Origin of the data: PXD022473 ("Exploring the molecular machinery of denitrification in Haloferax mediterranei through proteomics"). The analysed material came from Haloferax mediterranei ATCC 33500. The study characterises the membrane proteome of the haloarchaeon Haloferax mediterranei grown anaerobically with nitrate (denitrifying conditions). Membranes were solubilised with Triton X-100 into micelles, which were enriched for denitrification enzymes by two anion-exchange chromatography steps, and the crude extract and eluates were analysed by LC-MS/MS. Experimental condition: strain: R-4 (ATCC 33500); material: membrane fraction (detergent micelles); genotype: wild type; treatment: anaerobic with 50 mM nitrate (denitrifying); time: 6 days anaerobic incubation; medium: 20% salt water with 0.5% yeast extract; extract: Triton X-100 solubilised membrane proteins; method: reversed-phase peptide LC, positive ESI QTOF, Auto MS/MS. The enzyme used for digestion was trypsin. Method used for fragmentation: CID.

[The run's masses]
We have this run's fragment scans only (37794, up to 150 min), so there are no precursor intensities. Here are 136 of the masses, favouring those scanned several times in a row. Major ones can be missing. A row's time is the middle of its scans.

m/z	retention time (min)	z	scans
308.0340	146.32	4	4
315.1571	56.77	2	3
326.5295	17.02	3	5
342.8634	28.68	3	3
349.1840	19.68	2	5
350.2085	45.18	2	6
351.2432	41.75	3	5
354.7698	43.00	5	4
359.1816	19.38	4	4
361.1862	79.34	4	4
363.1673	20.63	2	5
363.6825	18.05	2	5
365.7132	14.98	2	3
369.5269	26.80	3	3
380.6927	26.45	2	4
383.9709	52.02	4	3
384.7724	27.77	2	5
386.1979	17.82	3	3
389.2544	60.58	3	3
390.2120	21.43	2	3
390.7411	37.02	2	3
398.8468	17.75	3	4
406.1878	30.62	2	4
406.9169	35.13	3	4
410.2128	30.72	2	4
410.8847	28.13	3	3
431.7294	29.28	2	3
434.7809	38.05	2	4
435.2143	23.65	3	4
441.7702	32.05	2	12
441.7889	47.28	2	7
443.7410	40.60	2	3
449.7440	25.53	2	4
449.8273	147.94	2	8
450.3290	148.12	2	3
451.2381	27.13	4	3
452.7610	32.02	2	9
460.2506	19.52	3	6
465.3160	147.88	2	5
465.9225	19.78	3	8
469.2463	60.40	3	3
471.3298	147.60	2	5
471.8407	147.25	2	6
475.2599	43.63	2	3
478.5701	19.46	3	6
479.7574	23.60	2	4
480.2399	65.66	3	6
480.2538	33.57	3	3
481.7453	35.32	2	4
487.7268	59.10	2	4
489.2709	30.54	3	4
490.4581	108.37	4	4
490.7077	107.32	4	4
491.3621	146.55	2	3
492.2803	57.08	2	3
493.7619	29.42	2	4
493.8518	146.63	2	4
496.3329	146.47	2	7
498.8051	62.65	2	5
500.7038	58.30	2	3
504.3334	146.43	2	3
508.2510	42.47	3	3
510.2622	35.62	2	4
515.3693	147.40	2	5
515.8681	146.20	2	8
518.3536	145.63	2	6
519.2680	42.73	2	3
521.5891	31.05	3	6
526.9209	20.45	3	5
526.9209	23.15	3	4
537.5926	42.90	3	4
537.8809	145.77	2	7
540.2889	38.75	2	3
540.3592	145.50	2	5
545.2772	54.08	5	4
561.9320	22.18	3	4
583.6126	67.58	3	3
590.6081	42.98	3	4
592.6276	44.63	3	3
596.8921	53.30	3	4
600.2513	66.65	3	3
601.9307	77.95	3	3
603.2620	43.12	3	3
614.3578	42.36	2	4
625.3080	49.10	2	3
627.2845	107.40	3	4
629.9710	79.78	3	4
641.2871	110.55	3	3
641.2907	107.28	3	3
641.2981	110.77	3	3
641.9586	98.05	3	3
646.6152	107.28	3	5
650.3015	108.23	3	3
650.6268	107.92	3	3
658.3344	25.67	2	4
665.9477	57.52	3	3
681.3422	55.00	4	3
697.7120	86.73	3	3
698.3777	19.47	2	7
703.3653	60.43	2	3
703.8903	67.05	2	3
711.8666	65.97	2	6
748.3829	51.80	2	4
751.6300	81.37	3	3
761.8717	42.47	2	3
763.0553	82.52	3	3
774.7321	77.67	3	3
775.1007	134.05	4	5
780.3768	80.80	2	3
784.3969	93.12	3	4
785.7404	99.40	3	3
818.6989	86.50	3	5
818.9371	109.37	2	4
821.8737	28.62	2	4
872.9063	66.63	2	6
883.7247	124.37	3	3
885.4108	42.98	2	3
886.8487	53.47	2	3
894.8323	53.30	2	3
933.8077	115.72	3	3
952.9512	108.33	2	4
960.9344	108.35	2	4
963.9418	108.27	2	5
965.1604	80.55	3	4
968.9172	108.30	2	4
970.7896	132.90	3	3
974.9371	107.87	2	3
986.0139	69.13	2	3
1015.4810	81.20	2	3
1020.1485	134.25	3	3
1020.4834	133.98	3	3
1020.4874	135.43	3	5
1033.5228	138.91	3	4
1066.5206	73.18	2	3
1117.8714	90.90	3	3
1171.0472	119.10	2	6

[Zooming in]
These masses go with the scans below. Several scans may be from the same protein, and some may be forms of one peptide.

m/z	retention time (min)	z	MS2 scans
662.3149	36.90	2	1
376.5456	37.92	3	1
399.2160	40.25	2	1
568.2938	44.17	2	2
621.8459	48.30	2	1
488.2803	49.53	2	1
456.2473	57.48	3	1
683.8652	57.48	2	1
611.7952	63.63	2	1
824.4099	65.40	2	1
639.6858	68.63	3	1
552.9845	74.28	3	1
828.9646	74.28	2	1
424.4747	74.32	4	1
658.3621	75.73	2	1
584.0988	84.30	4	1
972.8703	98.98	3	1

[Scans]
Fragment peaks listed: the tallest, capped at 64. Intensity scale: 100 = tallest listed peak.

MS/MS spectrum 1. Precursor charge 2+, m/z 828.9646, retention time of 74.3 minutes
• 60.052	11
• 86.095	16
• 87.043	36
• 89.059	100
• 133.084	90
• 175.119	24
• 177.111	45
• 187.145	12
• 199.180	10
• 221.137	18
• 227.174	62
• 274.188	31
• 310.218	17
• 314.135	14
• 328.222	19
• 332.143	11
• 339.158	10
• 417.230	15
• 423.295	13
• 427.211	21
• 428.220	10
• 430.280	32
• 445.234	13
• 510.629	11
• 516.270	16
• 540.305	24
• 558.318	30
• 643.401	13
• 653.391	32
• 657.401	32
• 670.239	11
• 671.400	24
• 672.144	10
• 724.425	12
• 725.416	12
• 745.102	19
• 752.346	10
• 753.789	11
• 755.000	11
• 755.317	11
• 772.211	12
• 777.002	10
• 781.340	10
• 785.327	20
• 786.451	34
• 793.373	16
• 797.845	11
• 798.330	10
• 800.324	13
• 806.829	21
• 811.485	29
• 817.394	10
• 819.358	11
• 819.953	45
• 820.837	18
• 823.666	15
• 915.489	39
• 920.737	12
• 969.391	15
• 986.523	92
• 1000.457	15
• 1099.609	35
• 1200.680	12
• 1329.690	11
Putative peptide: LLTETIAEENLGVVR
Certainty: 0.99
Source protein: Glucose 1-dehydrogenase (ywfD1, I3R7E8)
Peak annotations: 986.523 -> y(9) | 227.174 -> b(2) | 819.953 -> precursor-H2O(2+) | 915.489 -> y(8) | 1099.609 -> y(10) | 786.451 -> y(7) | 657.401 -> y(6) | 653.391 -> b(6)-H2O | 430.280 -> y(4) | 274.188 -> y(2) | 558.318 -> b(5) | 671.400 -> b(6) | 540.305 -> b(5)-H2O | 175.119 -> y(1) | 328.222 -> b(3) | 310.218 -> b(3)-H2O | 86.095 -> imm. L/I | 314.135 -> int(TET-H2O) | 643.401 -> a(6) | 724.425 -> b(7)-H2O | 1200.680 -> y(11) | 332.143 -> int(TET) | 1329.690 -> y(12) | 199.180 -> a(2)

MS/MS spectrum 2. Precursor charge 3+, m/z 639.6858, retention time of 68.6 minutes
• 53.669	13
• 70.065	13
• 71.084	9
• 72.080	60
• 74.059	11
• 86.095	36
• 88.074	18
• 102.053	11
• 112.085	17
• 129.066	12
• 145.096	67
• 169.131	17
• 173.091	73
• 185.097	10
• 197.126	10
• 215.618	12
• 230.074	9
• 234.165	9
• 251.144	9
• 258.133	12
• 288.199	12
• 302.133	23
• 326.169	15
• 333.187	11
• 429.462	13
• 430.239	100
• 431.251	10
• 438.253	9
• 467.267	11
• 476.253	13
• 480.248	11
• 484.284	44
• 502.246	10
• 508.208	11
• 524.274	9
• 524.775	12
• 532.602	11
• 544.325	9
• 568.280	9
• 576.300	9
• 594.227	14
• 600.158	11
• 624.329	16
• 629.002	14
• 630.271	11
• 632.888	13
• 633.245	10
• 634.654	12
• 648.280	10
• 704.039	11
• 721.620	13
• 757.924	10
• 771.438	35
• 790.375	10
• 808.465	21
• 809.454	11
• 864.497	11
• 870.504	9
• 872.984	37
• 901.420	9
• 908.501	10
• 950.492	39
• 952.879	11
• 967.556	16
Putative peptide: TAETLSHPIPVEVLPSAR
Certainty: 0.99
Source protein: Ribose-5-phosphate isomerase A (rpiA, I3R125)
Peak annotations: 430.239 -> y(4) | 173.091 -> b(2) | 145.096 -> a(2) | 72.080 -> imm. V | 484.284 -> y(9)(2+) | 950.492 -> b(9) | 872.984 -> y(16)(2+) | 86.095 -> imm. L/I | 771.438 -> y(7) | 302.133 -> b(3) | 808.465 -> y(15)(2+) | 169.131 -> int(PV-CO) | 112.085 -> imm. R-NH3 | 967.556 -> y(9) | 326.169 -> int(PVE) | 70.065 -> imm. P | 524.775 -> b(10)(2+)+i | 74.059 -> a(1) | 333.187 -> y(3) | 102.053 -> imm. E | 757.924 -> y(14)(2+) | 197.126 -> int(PV) | 908.501 -> y(17)(2+) | 524.274 -> b(10)(2+) | 870.504 -> y(8)

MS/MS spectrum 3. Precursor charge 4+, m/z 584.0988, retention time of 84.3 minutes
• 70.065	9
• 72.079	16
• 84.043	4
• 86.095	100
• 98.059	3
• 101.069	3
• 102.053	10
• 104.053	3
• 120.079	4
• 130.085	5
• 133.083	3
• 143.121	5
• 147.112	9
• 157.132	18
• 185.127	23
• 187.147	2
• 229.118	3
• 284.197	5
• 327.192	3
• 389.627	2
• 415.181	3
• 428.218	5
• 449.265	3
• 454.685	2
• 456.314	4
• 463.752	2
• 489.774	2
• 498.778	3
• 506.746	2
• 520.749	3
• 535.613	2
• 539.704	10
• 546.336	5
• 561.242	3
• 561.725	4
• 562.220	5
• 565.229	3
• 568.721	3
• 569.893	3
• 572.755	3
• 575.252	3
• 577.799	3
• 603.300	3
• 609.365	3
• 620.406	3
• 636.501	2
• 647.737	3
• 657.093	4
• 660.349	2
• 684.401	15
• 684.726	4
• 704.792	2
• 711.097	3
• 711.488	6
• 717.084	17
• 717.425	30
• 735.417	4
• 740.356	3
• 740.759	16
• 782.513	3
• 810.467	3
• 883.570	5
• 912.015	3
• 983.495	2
Putative peptide: IAVARPPFADGIEITAVRPIVK
Certainty: 0.90
Source protein: ATPase (BM92_07330, M0J3N3)
Peak annotations: 86.095 -> imm. L/I | 717.425 -> y(20)(3+)+i | 185.127 -> b(2) | 157.132 -> a(2) | 717.084 -> y(20)(3+) | 72.079 -> imm. V | 740.759 -> y(21)(3+) | 102.053 -> imm. E | 70.065 -> imm. P | 147.112 -> y(1) | 711.488 -> y(6) | 284.197 -> b(3) | 883.570 -> y(8) | 130.085 -> y(1)-NH3 | 456.314 -> y(4) | 120.079 -> imm. F | 84.043 -> imm. E-H2O | 782.513 -> y(7) | 415.181 -> int(DGIE) | 912.015 -> y(17)(2+) | 660.349 -> b(13)-H2O(2+)

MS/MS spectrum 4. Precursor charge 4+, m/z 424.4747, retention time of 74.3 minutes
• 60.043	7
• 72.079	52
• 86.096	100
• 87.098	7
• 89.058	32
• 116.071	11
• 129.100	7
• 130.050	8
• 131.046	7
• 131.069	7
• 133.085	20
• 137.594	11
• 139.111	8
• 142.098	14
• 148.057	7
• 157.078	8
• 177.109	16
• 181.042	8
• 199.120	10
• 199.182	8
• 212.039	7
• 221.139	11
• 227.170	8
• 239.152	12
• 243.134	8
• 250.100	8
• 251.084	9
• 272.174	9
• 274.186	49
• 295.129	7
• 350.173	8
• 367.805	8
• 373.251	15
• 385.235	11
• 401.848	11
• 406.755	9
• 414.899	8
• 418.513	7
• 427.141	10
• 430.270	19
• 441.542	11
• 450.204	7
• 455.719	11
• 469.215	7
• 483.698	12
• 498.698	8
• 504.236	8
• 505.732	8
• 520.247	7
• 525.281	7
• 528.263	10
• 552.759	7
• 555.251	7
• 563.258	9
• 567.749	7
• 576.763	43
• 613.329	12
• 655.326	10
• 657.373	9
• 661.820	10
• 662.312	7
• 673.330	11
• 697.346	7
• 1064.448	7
Putative peptide: LLTETIAEENLGVVR + a potassium ion in place of a proton (+37.956 Da) (site open)
Certainty: 0.35
Competing matches: another sequence or form (0.65)
Source protein: Glucose 1-dehydrogenase (ywfD1, I3R7E8), if the peptide is right
Peak annotations: 86.096 -> imm. L/I | 72.079 -> imm. V | 274.186 -> y(2) | 430.270 -> y(4) | 373.251 -> y(3) | 504.236 -> y(9)-NH3(2+) | 199.182 -> a(2) | 87.098 -> imm. L/I+i

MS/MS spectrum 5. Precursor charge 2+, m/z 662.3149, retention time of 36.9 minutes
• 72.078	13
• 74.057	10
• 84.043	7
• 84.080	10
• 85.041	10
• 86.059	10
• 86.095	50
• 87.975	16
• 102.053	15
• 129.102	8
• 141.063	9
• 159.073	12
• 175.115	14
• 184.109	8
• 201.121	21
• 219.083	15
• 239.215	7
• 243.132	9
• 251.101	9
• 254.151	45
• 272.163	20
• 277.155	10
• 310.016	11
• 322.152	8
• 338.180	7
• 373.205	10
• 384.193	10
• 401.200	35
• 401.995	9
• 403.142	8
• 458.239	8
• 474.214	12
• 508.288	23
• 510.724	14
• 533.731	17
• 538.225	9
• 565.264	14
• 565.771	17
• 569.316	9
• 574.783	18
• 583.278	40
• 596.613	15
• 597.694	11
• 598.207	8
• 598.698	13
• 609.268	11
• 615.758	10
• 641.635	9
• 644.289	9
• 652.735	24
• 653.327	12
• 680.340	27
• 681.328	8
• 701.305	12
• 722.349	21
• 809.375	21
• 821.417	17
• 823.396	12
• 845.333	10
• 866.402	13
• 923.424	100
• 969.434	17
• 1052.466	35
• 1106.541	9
Putative peptide: ASLEGGEGDGIYR
Certainty: 0.99
Source protein: Glucose 1-dehydrogenase (ywfD1, I3R7E8)
Peak annotations: 923.424 -> y(9) | 86.095 -> imm. L/I | 254.151 -> b(3)-H2O | 583.278 -> y(11)(2+) | 401.200 -> b(4) | 1052.466 -> y(10) | 680.340 -> y(6) | 508.288 -> y(4) | 809.375 -> y(7) | 201.121 -> int(SL) | 272.163 -> b(3) | 866.402 -> y(8) | 159.073 -> b(2) | 701.305 -> b(8) | 277.155 -> int(IY) | 373.205 -> a(4) | 141.063 -> b(2)-H2O | 243.132 -> int(LE) | 644.289 -> b(7) | 338.180 -> y(2) | 84.043 -> imm. E-H2O
Likely also present: TDEGVVLATDM(+15.99)R/2 at m/z 661.83, with 322.152 -> y(2) | 538.225 -> y(4) | 609.268 -> y(5) | 722.349 -> y(6) | 821.417 -> y(7)

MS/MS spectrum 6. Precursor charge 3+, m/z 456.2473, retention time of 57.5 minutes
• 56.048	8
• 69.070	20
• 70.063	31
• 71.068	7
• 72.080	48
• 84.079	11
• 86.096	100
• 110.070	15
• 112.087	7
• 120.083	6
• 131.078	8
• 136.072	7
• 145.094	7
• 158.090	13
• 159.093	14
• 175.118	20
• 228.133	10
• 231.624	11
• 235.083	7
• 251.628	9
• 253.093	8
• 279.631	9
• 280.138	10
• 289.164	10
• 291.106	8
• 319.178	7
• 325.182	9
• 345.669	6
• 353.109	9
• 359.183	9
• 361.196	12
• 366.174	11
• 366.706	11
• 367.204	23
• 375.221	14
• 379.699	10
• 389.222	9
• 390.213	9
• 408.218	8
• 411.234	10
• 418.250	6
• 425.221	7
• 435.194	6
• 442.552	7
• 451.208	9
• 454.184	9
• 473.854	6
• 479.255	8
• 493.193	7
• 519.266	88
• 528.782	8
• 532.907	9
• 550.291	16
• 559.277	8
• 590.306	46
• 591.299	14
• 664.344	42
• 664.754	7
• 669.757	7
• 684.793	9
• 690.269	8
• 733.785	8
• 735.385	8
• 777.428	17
Putative peptide: IDHLANIAGTWR
Certainty: 0.99
Source protein: Glucose 1-dehydrogenase (ywfD1, I3R7E8)
Peak annotations: 86.096 -> imm. L/I | 519.266 -> y(4) | 590.306 -> y(5) | 664.344 -> b(6) | 175.118 -> y(1) | 777.428 -> b(7) | 550.291 -> b(5) | 110.070 -> imm. H | 159.093 -> imm. W | 158.090 -> y(1)-NH3 | 361.196 -> y(2) | 231.624 -> y(3)(2+) | 366.174 -> b(3) | 228.133 -> int(NI) | 389.222 -> b(7)(2+) | 251.628 -> y(4)-NH3(2+) | 479.255 -> b(4) | 253.093 -> int(DH) | 112.087 -> imm. R-NH3

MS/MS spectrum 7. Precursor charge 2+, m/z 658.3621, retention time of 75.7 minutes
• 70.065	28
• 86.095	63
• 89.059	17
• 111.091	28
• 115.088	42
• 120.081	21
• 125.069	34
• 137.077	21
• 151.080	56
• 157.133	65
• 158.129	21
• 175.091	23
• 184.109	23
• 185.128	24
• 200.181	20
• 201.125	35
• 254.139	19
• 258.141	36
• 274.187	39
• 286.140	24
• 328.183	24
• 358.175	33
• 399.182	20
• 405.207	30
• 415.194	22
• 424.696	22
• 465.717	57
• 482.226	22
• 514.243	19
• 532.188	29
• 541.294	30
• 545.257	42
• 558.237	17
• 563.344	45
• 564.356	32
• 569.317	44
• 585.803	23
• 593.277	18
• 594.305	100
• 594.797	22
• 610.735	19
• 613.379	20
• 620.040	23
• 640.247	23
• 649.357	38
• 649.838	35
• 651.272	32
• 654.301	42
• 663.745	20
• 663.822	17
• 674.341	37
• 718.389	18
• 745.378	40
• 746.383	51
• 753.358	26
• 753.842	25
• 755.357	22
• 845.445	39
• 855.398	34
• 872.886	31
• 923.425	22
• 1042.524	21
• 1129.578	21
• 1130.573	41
Putative peptide: AIGDLVADGLDVR picked at isotope +2
Certainty: 0.65
Competing matches: another sequence or form (0.35)
Source protein: Ribose-5-phosphate isomerase A (rpiA, I3R125), if the peptide is right
Peak annotations: 157.133 -> a(2) | 86.095 -> imm. L/I | 746.383 -> y(7)+i | 569.317 -> b(6) | 1130.573 -> y(11)+i | 745.378 -> y(7) | 274.187 -> y(2) | 674.341 -> y(6) | 185.128 -> b(2) | 1129.578 -> y(11)

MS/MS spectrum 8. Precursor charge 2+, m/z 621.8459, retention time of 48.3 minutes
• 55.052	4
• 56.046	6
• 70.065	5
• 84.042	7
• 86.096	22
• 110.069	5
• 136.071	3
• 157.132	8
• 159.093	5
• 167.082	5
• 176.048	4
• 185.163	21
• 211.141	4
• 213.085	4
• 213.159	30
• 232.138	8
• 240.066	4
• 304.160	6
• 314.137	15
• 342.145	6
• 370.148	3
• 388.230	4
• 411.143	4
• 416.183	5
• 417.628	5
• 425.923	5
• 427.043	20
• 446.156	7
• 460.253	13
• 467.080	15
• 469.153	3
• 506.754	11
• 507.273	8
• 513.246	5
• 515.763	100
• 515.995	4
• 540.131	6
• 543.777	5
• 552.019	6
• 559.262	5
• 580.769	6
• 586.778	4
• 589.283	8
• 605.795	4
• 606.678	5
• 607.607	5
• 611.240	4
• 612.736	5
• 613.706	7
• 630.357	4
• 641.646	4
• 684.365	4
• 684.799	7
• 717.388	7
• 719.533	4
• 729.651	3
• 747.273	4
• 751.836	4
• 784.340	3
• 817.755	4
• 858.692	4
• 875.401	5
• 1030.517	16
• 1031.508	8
Putative peptide: IVPDTSAVIDGR
Certainty: 0.90
Source protein: ATPase (BM92_07330, M0J3N3)
Peak annotations: 515.763 -> y(10)(2+) | 213.159 -> b(2) | 86.096 -> imm. L/I | 185.163 -> a(2) | 1030.517 -> y(10) | 314.137 -> int(PDT) | 460.253 -> y(4) | 506.754 -> y(10)-H2O(2+) | 232.138 -> y(2) | 717.388 -> y(7) | 70.065 -> imm. P | 630.357 -> y(6) | 684.365 -> b(7) | 213.085 -> int(PD)

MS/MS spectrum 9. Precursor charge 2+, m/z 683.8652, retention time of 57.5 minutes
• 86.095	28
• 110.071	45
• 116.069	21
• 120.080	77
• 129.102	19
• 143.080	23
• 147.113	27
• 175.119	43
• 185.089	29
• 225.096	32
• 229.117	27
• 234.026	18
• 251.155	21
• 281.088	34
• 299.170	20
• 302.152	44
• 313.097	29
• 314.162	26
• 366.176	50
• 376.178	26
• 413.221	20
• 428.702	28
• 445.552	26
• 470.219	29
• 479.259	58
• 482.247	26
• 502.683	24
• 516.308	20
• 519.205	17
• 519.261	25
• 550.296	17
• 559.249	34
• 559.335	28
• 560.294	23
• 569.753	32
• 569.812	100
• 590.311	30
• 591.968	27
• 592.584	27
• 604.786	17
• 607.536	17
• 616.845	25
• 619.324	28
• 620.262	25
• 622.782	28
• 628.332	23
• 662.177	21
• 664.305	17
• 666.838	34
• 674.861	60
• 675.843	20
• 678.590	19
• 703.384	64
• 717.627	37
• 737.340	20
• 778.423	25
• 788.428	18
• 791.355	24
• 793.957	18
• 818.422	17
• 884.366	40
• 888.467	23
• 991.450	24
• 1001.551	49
The same neutral mass as scan 6, in a different charge state and at about the same time. The peaks in common include that scan's b(3), b(4), b(5), y(1), y(4) and y(5).
Putative peptide: IDHLANIAGTWR
Certainty: 0.99
Source protein: Glucose 1-dehydrogenase (ywfD1, I3R7E8)
Peak annotations: 569.812 -> y(10)(2+) | 703.384 -> y(6) | 674.861 -> precursor-H2O(2+) | 479.259 -> b(4) | 366.176 -> b(3) | 1001.551 -> y(9) | 110.071 -> imm. H | 175.119 -> y(1) | 590.311 -> y(5) | 86.095 -> imm. L/I | 229.117 -> b(2) | 519.261 -> y(4) | 888.467 -> y(8) | 299.170 -> int(LAN) | 550.296 -> b(5)

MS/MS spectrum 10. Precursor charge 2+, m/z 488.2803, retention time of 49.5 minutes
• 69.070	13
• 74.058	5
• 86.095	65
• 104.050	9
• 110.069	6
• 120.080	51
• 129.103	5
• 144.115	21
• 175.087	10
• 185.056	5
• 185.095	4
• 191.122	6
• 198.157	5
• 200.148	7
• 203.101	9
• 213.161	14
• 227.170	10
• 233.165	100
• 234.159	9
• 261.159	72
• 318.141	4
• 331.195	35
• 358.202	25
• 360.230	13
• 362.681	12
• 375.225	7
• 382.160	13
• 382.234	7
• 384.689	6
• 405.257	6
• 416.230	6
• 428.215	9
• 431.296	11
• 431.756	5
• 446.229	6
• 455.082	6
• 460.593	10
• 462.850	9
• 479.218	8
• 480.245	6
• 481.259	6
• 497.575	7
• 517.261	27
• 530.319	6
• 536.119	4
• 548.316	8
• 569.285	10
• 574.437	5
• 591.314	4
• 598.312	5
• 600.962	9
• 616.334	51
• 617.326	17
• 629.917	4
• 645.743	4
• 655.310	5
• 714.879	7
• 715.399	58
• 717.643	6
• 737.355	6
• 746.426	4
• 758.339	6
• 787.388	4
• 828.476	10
Putative peptide: FLVVADPSK
Certainty: 0.99
Source protein: Ribose-5-phosphate isomerase A (rpiA, I3R125)
Peak annotations: 233.165 -> a(2) | 261.159 -> b(2) | 86.095 -> imm. L/I | 715.399 -> y(7) | 120.080 -> imm. F | 616.334 -> y(6) | 331.195 -> y(3) | 517.261 -> y(5) | 358.202 -> y(7)(2+) | 213.161 -> int(LV) | 360.230 -> b(3) | 828.476 -> y(8) | 428.215 -> y(4)-H2O | 446.229 -> y(4) | 129.103 -> y(1)-H2O | 598.312 -> y(6)-H2O

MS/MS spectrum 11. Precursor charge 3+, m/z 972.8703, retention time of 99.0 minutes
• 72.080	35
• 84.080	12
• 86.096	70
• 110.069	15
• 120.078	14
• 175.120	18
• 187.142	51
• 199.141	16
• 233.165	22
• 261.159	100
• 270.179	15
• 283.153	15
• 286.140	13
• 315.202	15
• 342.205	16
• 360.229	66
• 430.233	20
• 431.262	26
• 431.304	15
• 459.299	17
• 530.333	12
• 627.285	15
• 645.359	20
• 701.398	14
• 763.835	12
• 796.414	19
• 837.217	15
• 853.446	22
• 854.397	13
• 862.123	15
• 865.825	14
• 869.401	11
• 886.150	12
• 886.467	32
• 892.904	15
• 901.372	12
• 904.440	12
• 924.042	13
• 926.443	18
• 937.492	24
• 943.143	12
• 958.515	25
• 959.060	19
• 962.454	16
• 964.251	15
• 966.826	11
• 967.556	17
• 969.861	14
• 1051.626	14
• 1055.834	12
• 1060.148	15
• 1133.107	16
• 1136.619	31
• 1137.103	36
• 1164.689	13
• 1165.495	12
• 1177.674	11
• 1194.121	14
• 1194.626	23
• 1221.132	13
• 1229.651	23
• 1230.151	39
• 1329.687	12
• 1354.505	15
Putative peptide: FLVVADPSK(+43.01)TAETLSHPIPVEVLPSAR
Certainty: 0.35
Competing matches: another sequence or form (0.65)
Source protein: Ribose-5-phosphate isomerase A (rpiA, I3R125), if the peptide is right
Peak annotations: 261.159 -> b(2) | 86.096 -> imm. L/I | 360.229 -> b(3) | 1230.151 -> y(23)(2+)+i | 72.080 -> imm. V | 1136.619 -> y(21)(2+) | 1229.651 -> y(23)(2+) | 1194.626 -> y(22)(2+)+i | 233.165 -> a(2) | 645.359 -> b(6) | 430.233 -> y(4) | 175.120 -> y(1) | 967.556 -> y(9) | 459.299 -> b(4) | 110.069 -> imm. H | 431.304 -> a(4) | 270.179 -> int(VVA) | 701.398 -> y(13)(2+) | 120.078 -> imm. F | 1194.121 -> y(22)(2+) | 1221.132 -> y(23)-NH3(2+) | 286.140 -> int(VAD) | 886.150 -> y(25)(3+) | 530.333 -> b(5) | 1177.674 -> y(11)

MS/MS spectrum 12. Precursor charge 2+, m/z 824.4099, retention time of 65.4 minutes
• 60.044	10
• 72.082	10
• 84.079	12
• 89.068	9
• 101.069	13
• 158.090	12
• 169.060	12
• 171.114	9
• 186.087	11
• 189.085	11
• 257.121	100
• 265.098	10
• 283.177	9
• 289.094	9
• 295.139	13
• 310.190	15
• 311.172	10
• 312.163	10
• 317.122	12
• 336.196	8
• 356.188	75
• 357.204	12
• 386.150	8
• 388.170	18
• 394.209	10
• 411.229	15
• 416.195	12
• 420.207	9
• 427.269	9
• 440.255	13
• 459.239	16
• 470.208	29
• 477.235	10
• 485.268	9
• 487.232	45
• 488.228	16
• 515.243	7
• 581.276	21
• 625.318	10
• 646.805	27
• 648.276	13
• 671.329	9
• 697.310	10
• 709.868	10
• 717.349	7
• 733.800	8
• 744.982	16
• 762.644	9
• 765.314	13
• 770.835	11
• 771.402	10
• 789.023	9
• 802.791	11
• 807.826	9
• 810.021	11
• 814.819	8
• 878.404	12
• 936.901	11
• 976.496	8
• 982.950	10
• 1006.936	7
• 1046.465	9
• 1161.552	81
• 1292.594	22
Putative peptide: ANAVMPSVIDTEMNR
Certainty: 0.90
Source protein: Glucose 1-dehydrogenase (ywfD1, I3R7E8)
Peak annotations: 257.121 -> b(3) | 1161.552 -> y(10) | 356.188 -> b(4) | 487.232 -> b(5) | 470.208 -> b(5)-NH3 | 646.805 -> y(11)(2+) | 1292.594 -> y(11) | 581.276 -> y(10)(2+) | 459.239 -> a(5) | 765.314 -> y(6) | 158.090 -> a(2) | 878.404 -> y(7) | 416.195 -> int(NAVM) | 169.060 -> b(2)-NH3 | 186.087 -> b(2) | 60.044 -> imm. S | 72.082 -> imm. V | 671.329 -> b(7) | 171.114 -> int(AV) | 420.207 -> y(3)

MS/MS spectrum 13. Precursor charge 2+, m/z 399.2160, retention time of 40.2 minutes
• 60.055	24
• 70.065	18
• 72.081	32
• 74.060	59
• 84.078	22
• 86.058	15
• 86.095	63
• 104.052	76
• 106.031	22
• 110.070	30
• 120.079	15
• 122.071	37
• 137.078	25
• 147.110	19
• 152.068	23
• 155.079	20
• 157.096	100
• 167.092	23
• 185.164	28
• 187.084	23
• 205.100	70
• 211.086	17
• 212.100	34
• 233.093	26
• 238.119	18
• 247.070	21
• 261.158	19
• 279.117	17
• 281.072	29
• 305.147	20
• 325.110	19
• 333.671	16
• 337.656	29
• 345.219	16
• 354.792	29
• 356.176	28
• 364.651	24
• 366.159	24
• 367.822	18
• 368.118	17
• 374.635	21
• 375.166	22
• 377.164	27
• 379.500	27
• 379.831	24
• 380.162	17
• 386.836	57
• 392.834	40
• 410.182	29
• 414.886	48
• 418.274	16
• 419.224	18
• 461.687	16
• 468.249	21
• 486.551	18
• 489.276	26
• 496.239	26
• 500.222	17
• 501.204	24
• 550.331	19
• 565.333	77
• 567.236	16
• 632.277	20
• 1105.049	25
Putative peptide: TMFLASK
Certainty: 0.65
Competing matches: another sequence or form (0.35)
Source protein: Glucose 1-dehydrogenase (ywfD1, I3R7E8), if the peptide is right
Peak annotations: 565.333 -> y(5) | 104.052 -> imm. M | 205.100 -> a(2) | 86.095 -> imm. L/I | 74.060 -> a(1) | 233.093 -> b(2) | 380.162 -> b(3) | 418.274 -> y(4) | 120.079 -> imm. F

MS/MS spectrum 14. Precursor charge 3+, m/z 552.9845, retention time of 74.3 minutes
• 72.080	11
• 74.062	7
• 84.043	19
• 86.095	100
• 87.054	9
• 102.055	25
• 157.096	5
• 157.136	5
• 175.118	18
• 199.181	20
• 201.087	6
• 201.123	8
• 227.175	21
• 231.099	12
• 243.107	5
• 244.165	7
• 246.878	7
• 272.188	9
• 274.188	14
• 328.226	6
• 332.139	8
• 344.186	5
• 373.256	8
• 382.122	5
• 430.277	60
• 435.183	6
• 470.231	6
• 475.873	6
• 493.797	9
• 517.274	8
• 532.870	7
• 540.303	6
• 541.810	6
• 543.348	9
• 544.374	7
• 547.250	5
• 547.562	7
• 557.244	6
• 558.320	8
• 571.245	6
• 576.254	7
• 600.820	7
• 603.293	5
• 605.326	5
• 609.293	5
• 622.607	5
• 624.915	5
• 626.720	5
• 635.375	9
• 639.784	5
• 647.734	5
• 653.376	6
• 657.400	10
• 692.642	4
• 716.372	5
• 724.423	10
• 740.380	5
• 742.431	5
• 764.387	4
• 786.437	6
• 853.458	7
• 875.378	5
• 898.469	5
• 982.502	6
The same neutral mass as scan 1, at another charge and at about the same time. Shared peaks include scan 1's b(2), b(3), b(5), y(1), y(2), y(4), y(6) and y(7).
Putative peptide: LLTETIAEENLGVVR
Certainty: 0.90
Source protein: Glucose 1-dehydrogenase (ywfD1, I3R7E8)
Peak annotations: 86.095 -> imm. L/I | 430.277 -> y(4) | 102.055 -> imm. E | 227.175 -> b(2) | 199.181 -> a(2) | 84.043 -> imm. E-H2O | 175.118 -> y(1) | 274.188 -> y(2) | 231.099 -> int(TE) | 72.080 -> imm. V | 657.400 -> y(6) | 724.423 -> b(7)-H2O | 272.188 -> y(5)(2+) | 87.054 -> imm. N | 373.256 -> y(3) | 558.320 -> b(5) | 853.458 -> b(8)-H2O | 982.502 -> b(9)-H2O | 328.226 -> b(3) | 201.087 -> int(AE) | 653.376 -> b(6)-H2O | 786.437 -> y(7) | 540.303 -> b(5)-H2O | 742.431 -> b(7) | 157.096 -> int(GV) | 898.469 -> y(8)-NH3

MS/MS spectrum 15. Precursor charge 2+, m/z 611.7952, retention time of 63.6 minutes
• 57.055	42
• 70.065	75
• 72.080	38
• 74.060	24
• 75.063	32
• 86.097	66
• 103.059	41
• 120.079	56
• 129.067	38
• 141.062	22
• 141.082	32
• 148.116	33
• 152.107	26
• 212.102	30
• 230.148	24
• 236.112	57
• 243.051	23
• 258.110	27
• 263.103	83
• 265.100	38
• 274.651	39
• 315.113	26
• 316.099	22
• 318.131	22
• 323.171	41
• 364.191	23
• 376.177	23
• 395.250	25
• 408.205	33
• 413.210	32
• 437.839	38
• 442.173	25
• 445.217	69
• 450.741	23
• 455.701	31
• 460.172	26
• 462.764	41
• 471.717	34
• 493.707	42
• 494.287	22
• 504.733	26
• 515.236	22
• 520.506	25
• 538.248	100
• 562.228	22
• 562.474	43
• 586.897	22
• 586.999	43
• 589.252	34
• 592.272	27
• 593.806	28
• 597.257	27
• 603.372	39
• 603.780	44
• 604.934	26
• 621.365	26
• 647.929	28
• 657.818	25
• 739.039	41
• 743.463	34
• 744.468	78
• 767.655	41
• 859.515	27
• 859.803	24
Putative peptide: none found

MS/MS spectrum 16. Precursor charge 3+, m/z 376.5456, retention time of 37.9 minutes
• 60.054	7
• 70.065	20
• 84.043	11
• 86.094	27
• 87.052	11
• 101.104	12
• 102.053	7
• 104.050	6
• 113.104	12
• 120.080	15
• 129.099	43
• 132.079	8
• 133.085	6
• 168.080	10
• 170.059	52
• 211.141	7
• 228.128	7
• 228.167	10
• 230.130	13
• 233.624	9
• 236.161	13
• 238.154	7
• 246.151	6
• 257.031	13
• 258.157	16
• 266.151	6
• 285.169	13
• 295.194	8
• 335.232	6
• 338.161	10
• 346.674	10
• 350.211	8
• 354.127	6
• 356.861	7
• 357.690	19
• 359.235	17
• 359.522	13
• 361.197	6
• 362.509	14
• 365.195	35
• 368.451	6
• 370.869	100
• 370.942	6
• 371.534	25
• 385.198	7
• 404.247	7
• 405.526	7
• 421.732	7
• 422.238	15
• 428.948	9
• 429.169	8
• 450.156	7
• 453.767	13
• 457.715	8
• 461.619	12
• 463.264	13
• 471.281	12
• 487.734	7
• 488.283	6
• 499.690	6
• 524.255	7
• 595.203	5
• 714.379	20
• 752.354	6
Putative peptide: WVKPEEIAR
Certainty: 0.99
Source protein: Glucose 1-dehydrogenase (ywfD1, I3R7E8)
Peak annotations: 370.869 -> precursor-NH3(3+) | 86.094 -> imm. L/I | 714.379 -> y(6) | 70.065 -> imm. P | 357.690 -> y(6)(2+) | 359.235 -> y(3) | 258.157 -> a(2) | 471.281 -> y(8)(2+) | 84.043 -> imm. E-H2O | 421.732 -> y(7)(2+) | 385.198 -> b(6)(2+) | 246.151 -> y(2) | 752.354 -> b(6)-NH3 | 488.283 -> y(4)

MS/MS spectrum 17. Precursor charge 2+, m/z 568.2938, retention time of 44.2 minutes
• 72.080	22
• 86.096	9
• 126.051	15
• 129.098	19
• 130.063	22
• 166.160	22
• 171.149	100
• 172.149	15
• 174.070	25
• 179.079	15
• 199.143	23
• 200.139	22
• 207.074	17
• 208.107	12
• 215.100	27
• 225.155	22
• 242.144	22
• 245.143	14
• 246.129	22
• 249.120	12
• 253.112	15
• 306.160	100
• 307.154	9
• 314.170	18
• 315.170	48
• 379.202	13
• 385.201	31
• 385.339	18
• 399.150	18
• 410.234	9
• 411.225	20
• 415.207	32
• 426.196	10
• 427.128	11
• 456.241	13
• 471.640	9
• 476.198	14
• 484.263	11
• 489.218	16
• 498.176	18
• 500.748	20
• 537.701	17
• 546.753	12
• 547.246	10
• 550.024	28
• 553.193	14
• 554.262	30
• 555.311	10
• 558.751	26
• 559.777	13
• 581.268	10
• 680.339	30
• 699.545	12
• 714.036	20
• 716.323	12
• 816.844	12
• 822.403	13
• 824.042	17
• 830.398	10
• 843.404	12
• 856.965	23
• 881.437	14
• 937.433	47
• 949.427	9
Putative peptide: VVDAAVSDFGR
Certainty: 0.99
Source protein: Glucose 1-dehydrogenase (ywfD1, I3R7E8)
Peak annotations: 171.149 -> a(2) | 937.433 -> y(9) | 385.201 -> b(4) | 680.339 -> y(6) | 199.143 -> b(2) | 72.080 -> imm. V | 314.170 -> b(3) | 822.403 -> y(8) | 559.777 -> precursor-NH3(2+) | 379.202 -> y(3) | 456.241 -> b(5) | 555.311 -> b(6) | 581.268 -> y(5)

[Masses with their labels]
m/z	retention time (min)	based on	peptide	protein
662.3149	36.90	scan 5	ASLEGGEGDGIYR	ywfD1
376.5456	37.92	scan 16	WVKPEEIAR	ywfD1
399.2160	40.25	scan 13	TMFLASK (uncertain)	ywfD1, if the peptide is right
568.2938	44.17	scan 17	VVDAAVSDFGR	ywfD1
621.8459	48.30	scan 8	IVPDTSAVIDGR	ATPase (M0J3N3)
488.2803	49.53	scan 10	FLVVADPSK	rpiA
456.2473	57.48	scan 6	IDHLANIAGTWR	ywfD1
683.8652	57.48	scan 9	IDHLANIAGTWR	ywfD1
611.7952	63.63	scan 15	not assigned	-
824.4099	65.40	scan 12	ANAVMPSVIDTEMNR	ywfD1
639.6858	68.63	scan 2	TAETLSHPIPVEVLPSAR	rpiA
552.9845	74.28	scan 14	LLTETIAEENLGVVR	ywfD1
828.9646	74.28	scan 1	LLTETIAEENLGVVR	ywfD1
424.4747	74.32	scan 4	LLTETIAEENLGVVR and a potassium ion in place of a proton (+37.956 Da), position not fixed by the fragments (only a guess)	ywfD1, if the peptide is right
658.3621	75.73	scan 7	AIGDLVADGLDVR picked at isotope +2 (uncertain)	rpiA, if the peptide is right
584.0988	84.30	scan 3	IAVARPPFADGIEITAVRPIVK	ATPase (M0J3N3)
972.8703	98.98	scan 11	FLVVADPSK(+43.01)TAETLSHPIPVEVLPSAR (only a guess)	rpiA, if the peptide is right

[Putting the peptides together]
- Scans 1, 5, 6, 9, 12, 14, 16 and 17: 6 peptides of Glucose 1-dehydrogenase (ywfD1, I3R7E8). These scans cover residues 72-94, 143-155, 163-192 and 203-211 of its 235 residues. Scans 4 and 13 may belong here too.
- Scans 2 and 10: 2 peptides of Ribose-5-phosphate isomerase A (rpiA, I3R125). These scans cover residues 120-146 of its 230 residues. Scans 7 and 11 may belong here too.
- Scans 3 and 8: 2 peptides of ATPase (BM92_07330, M0J3N3). These scans cover residues 3-14 and 219-240 of its 624 residues.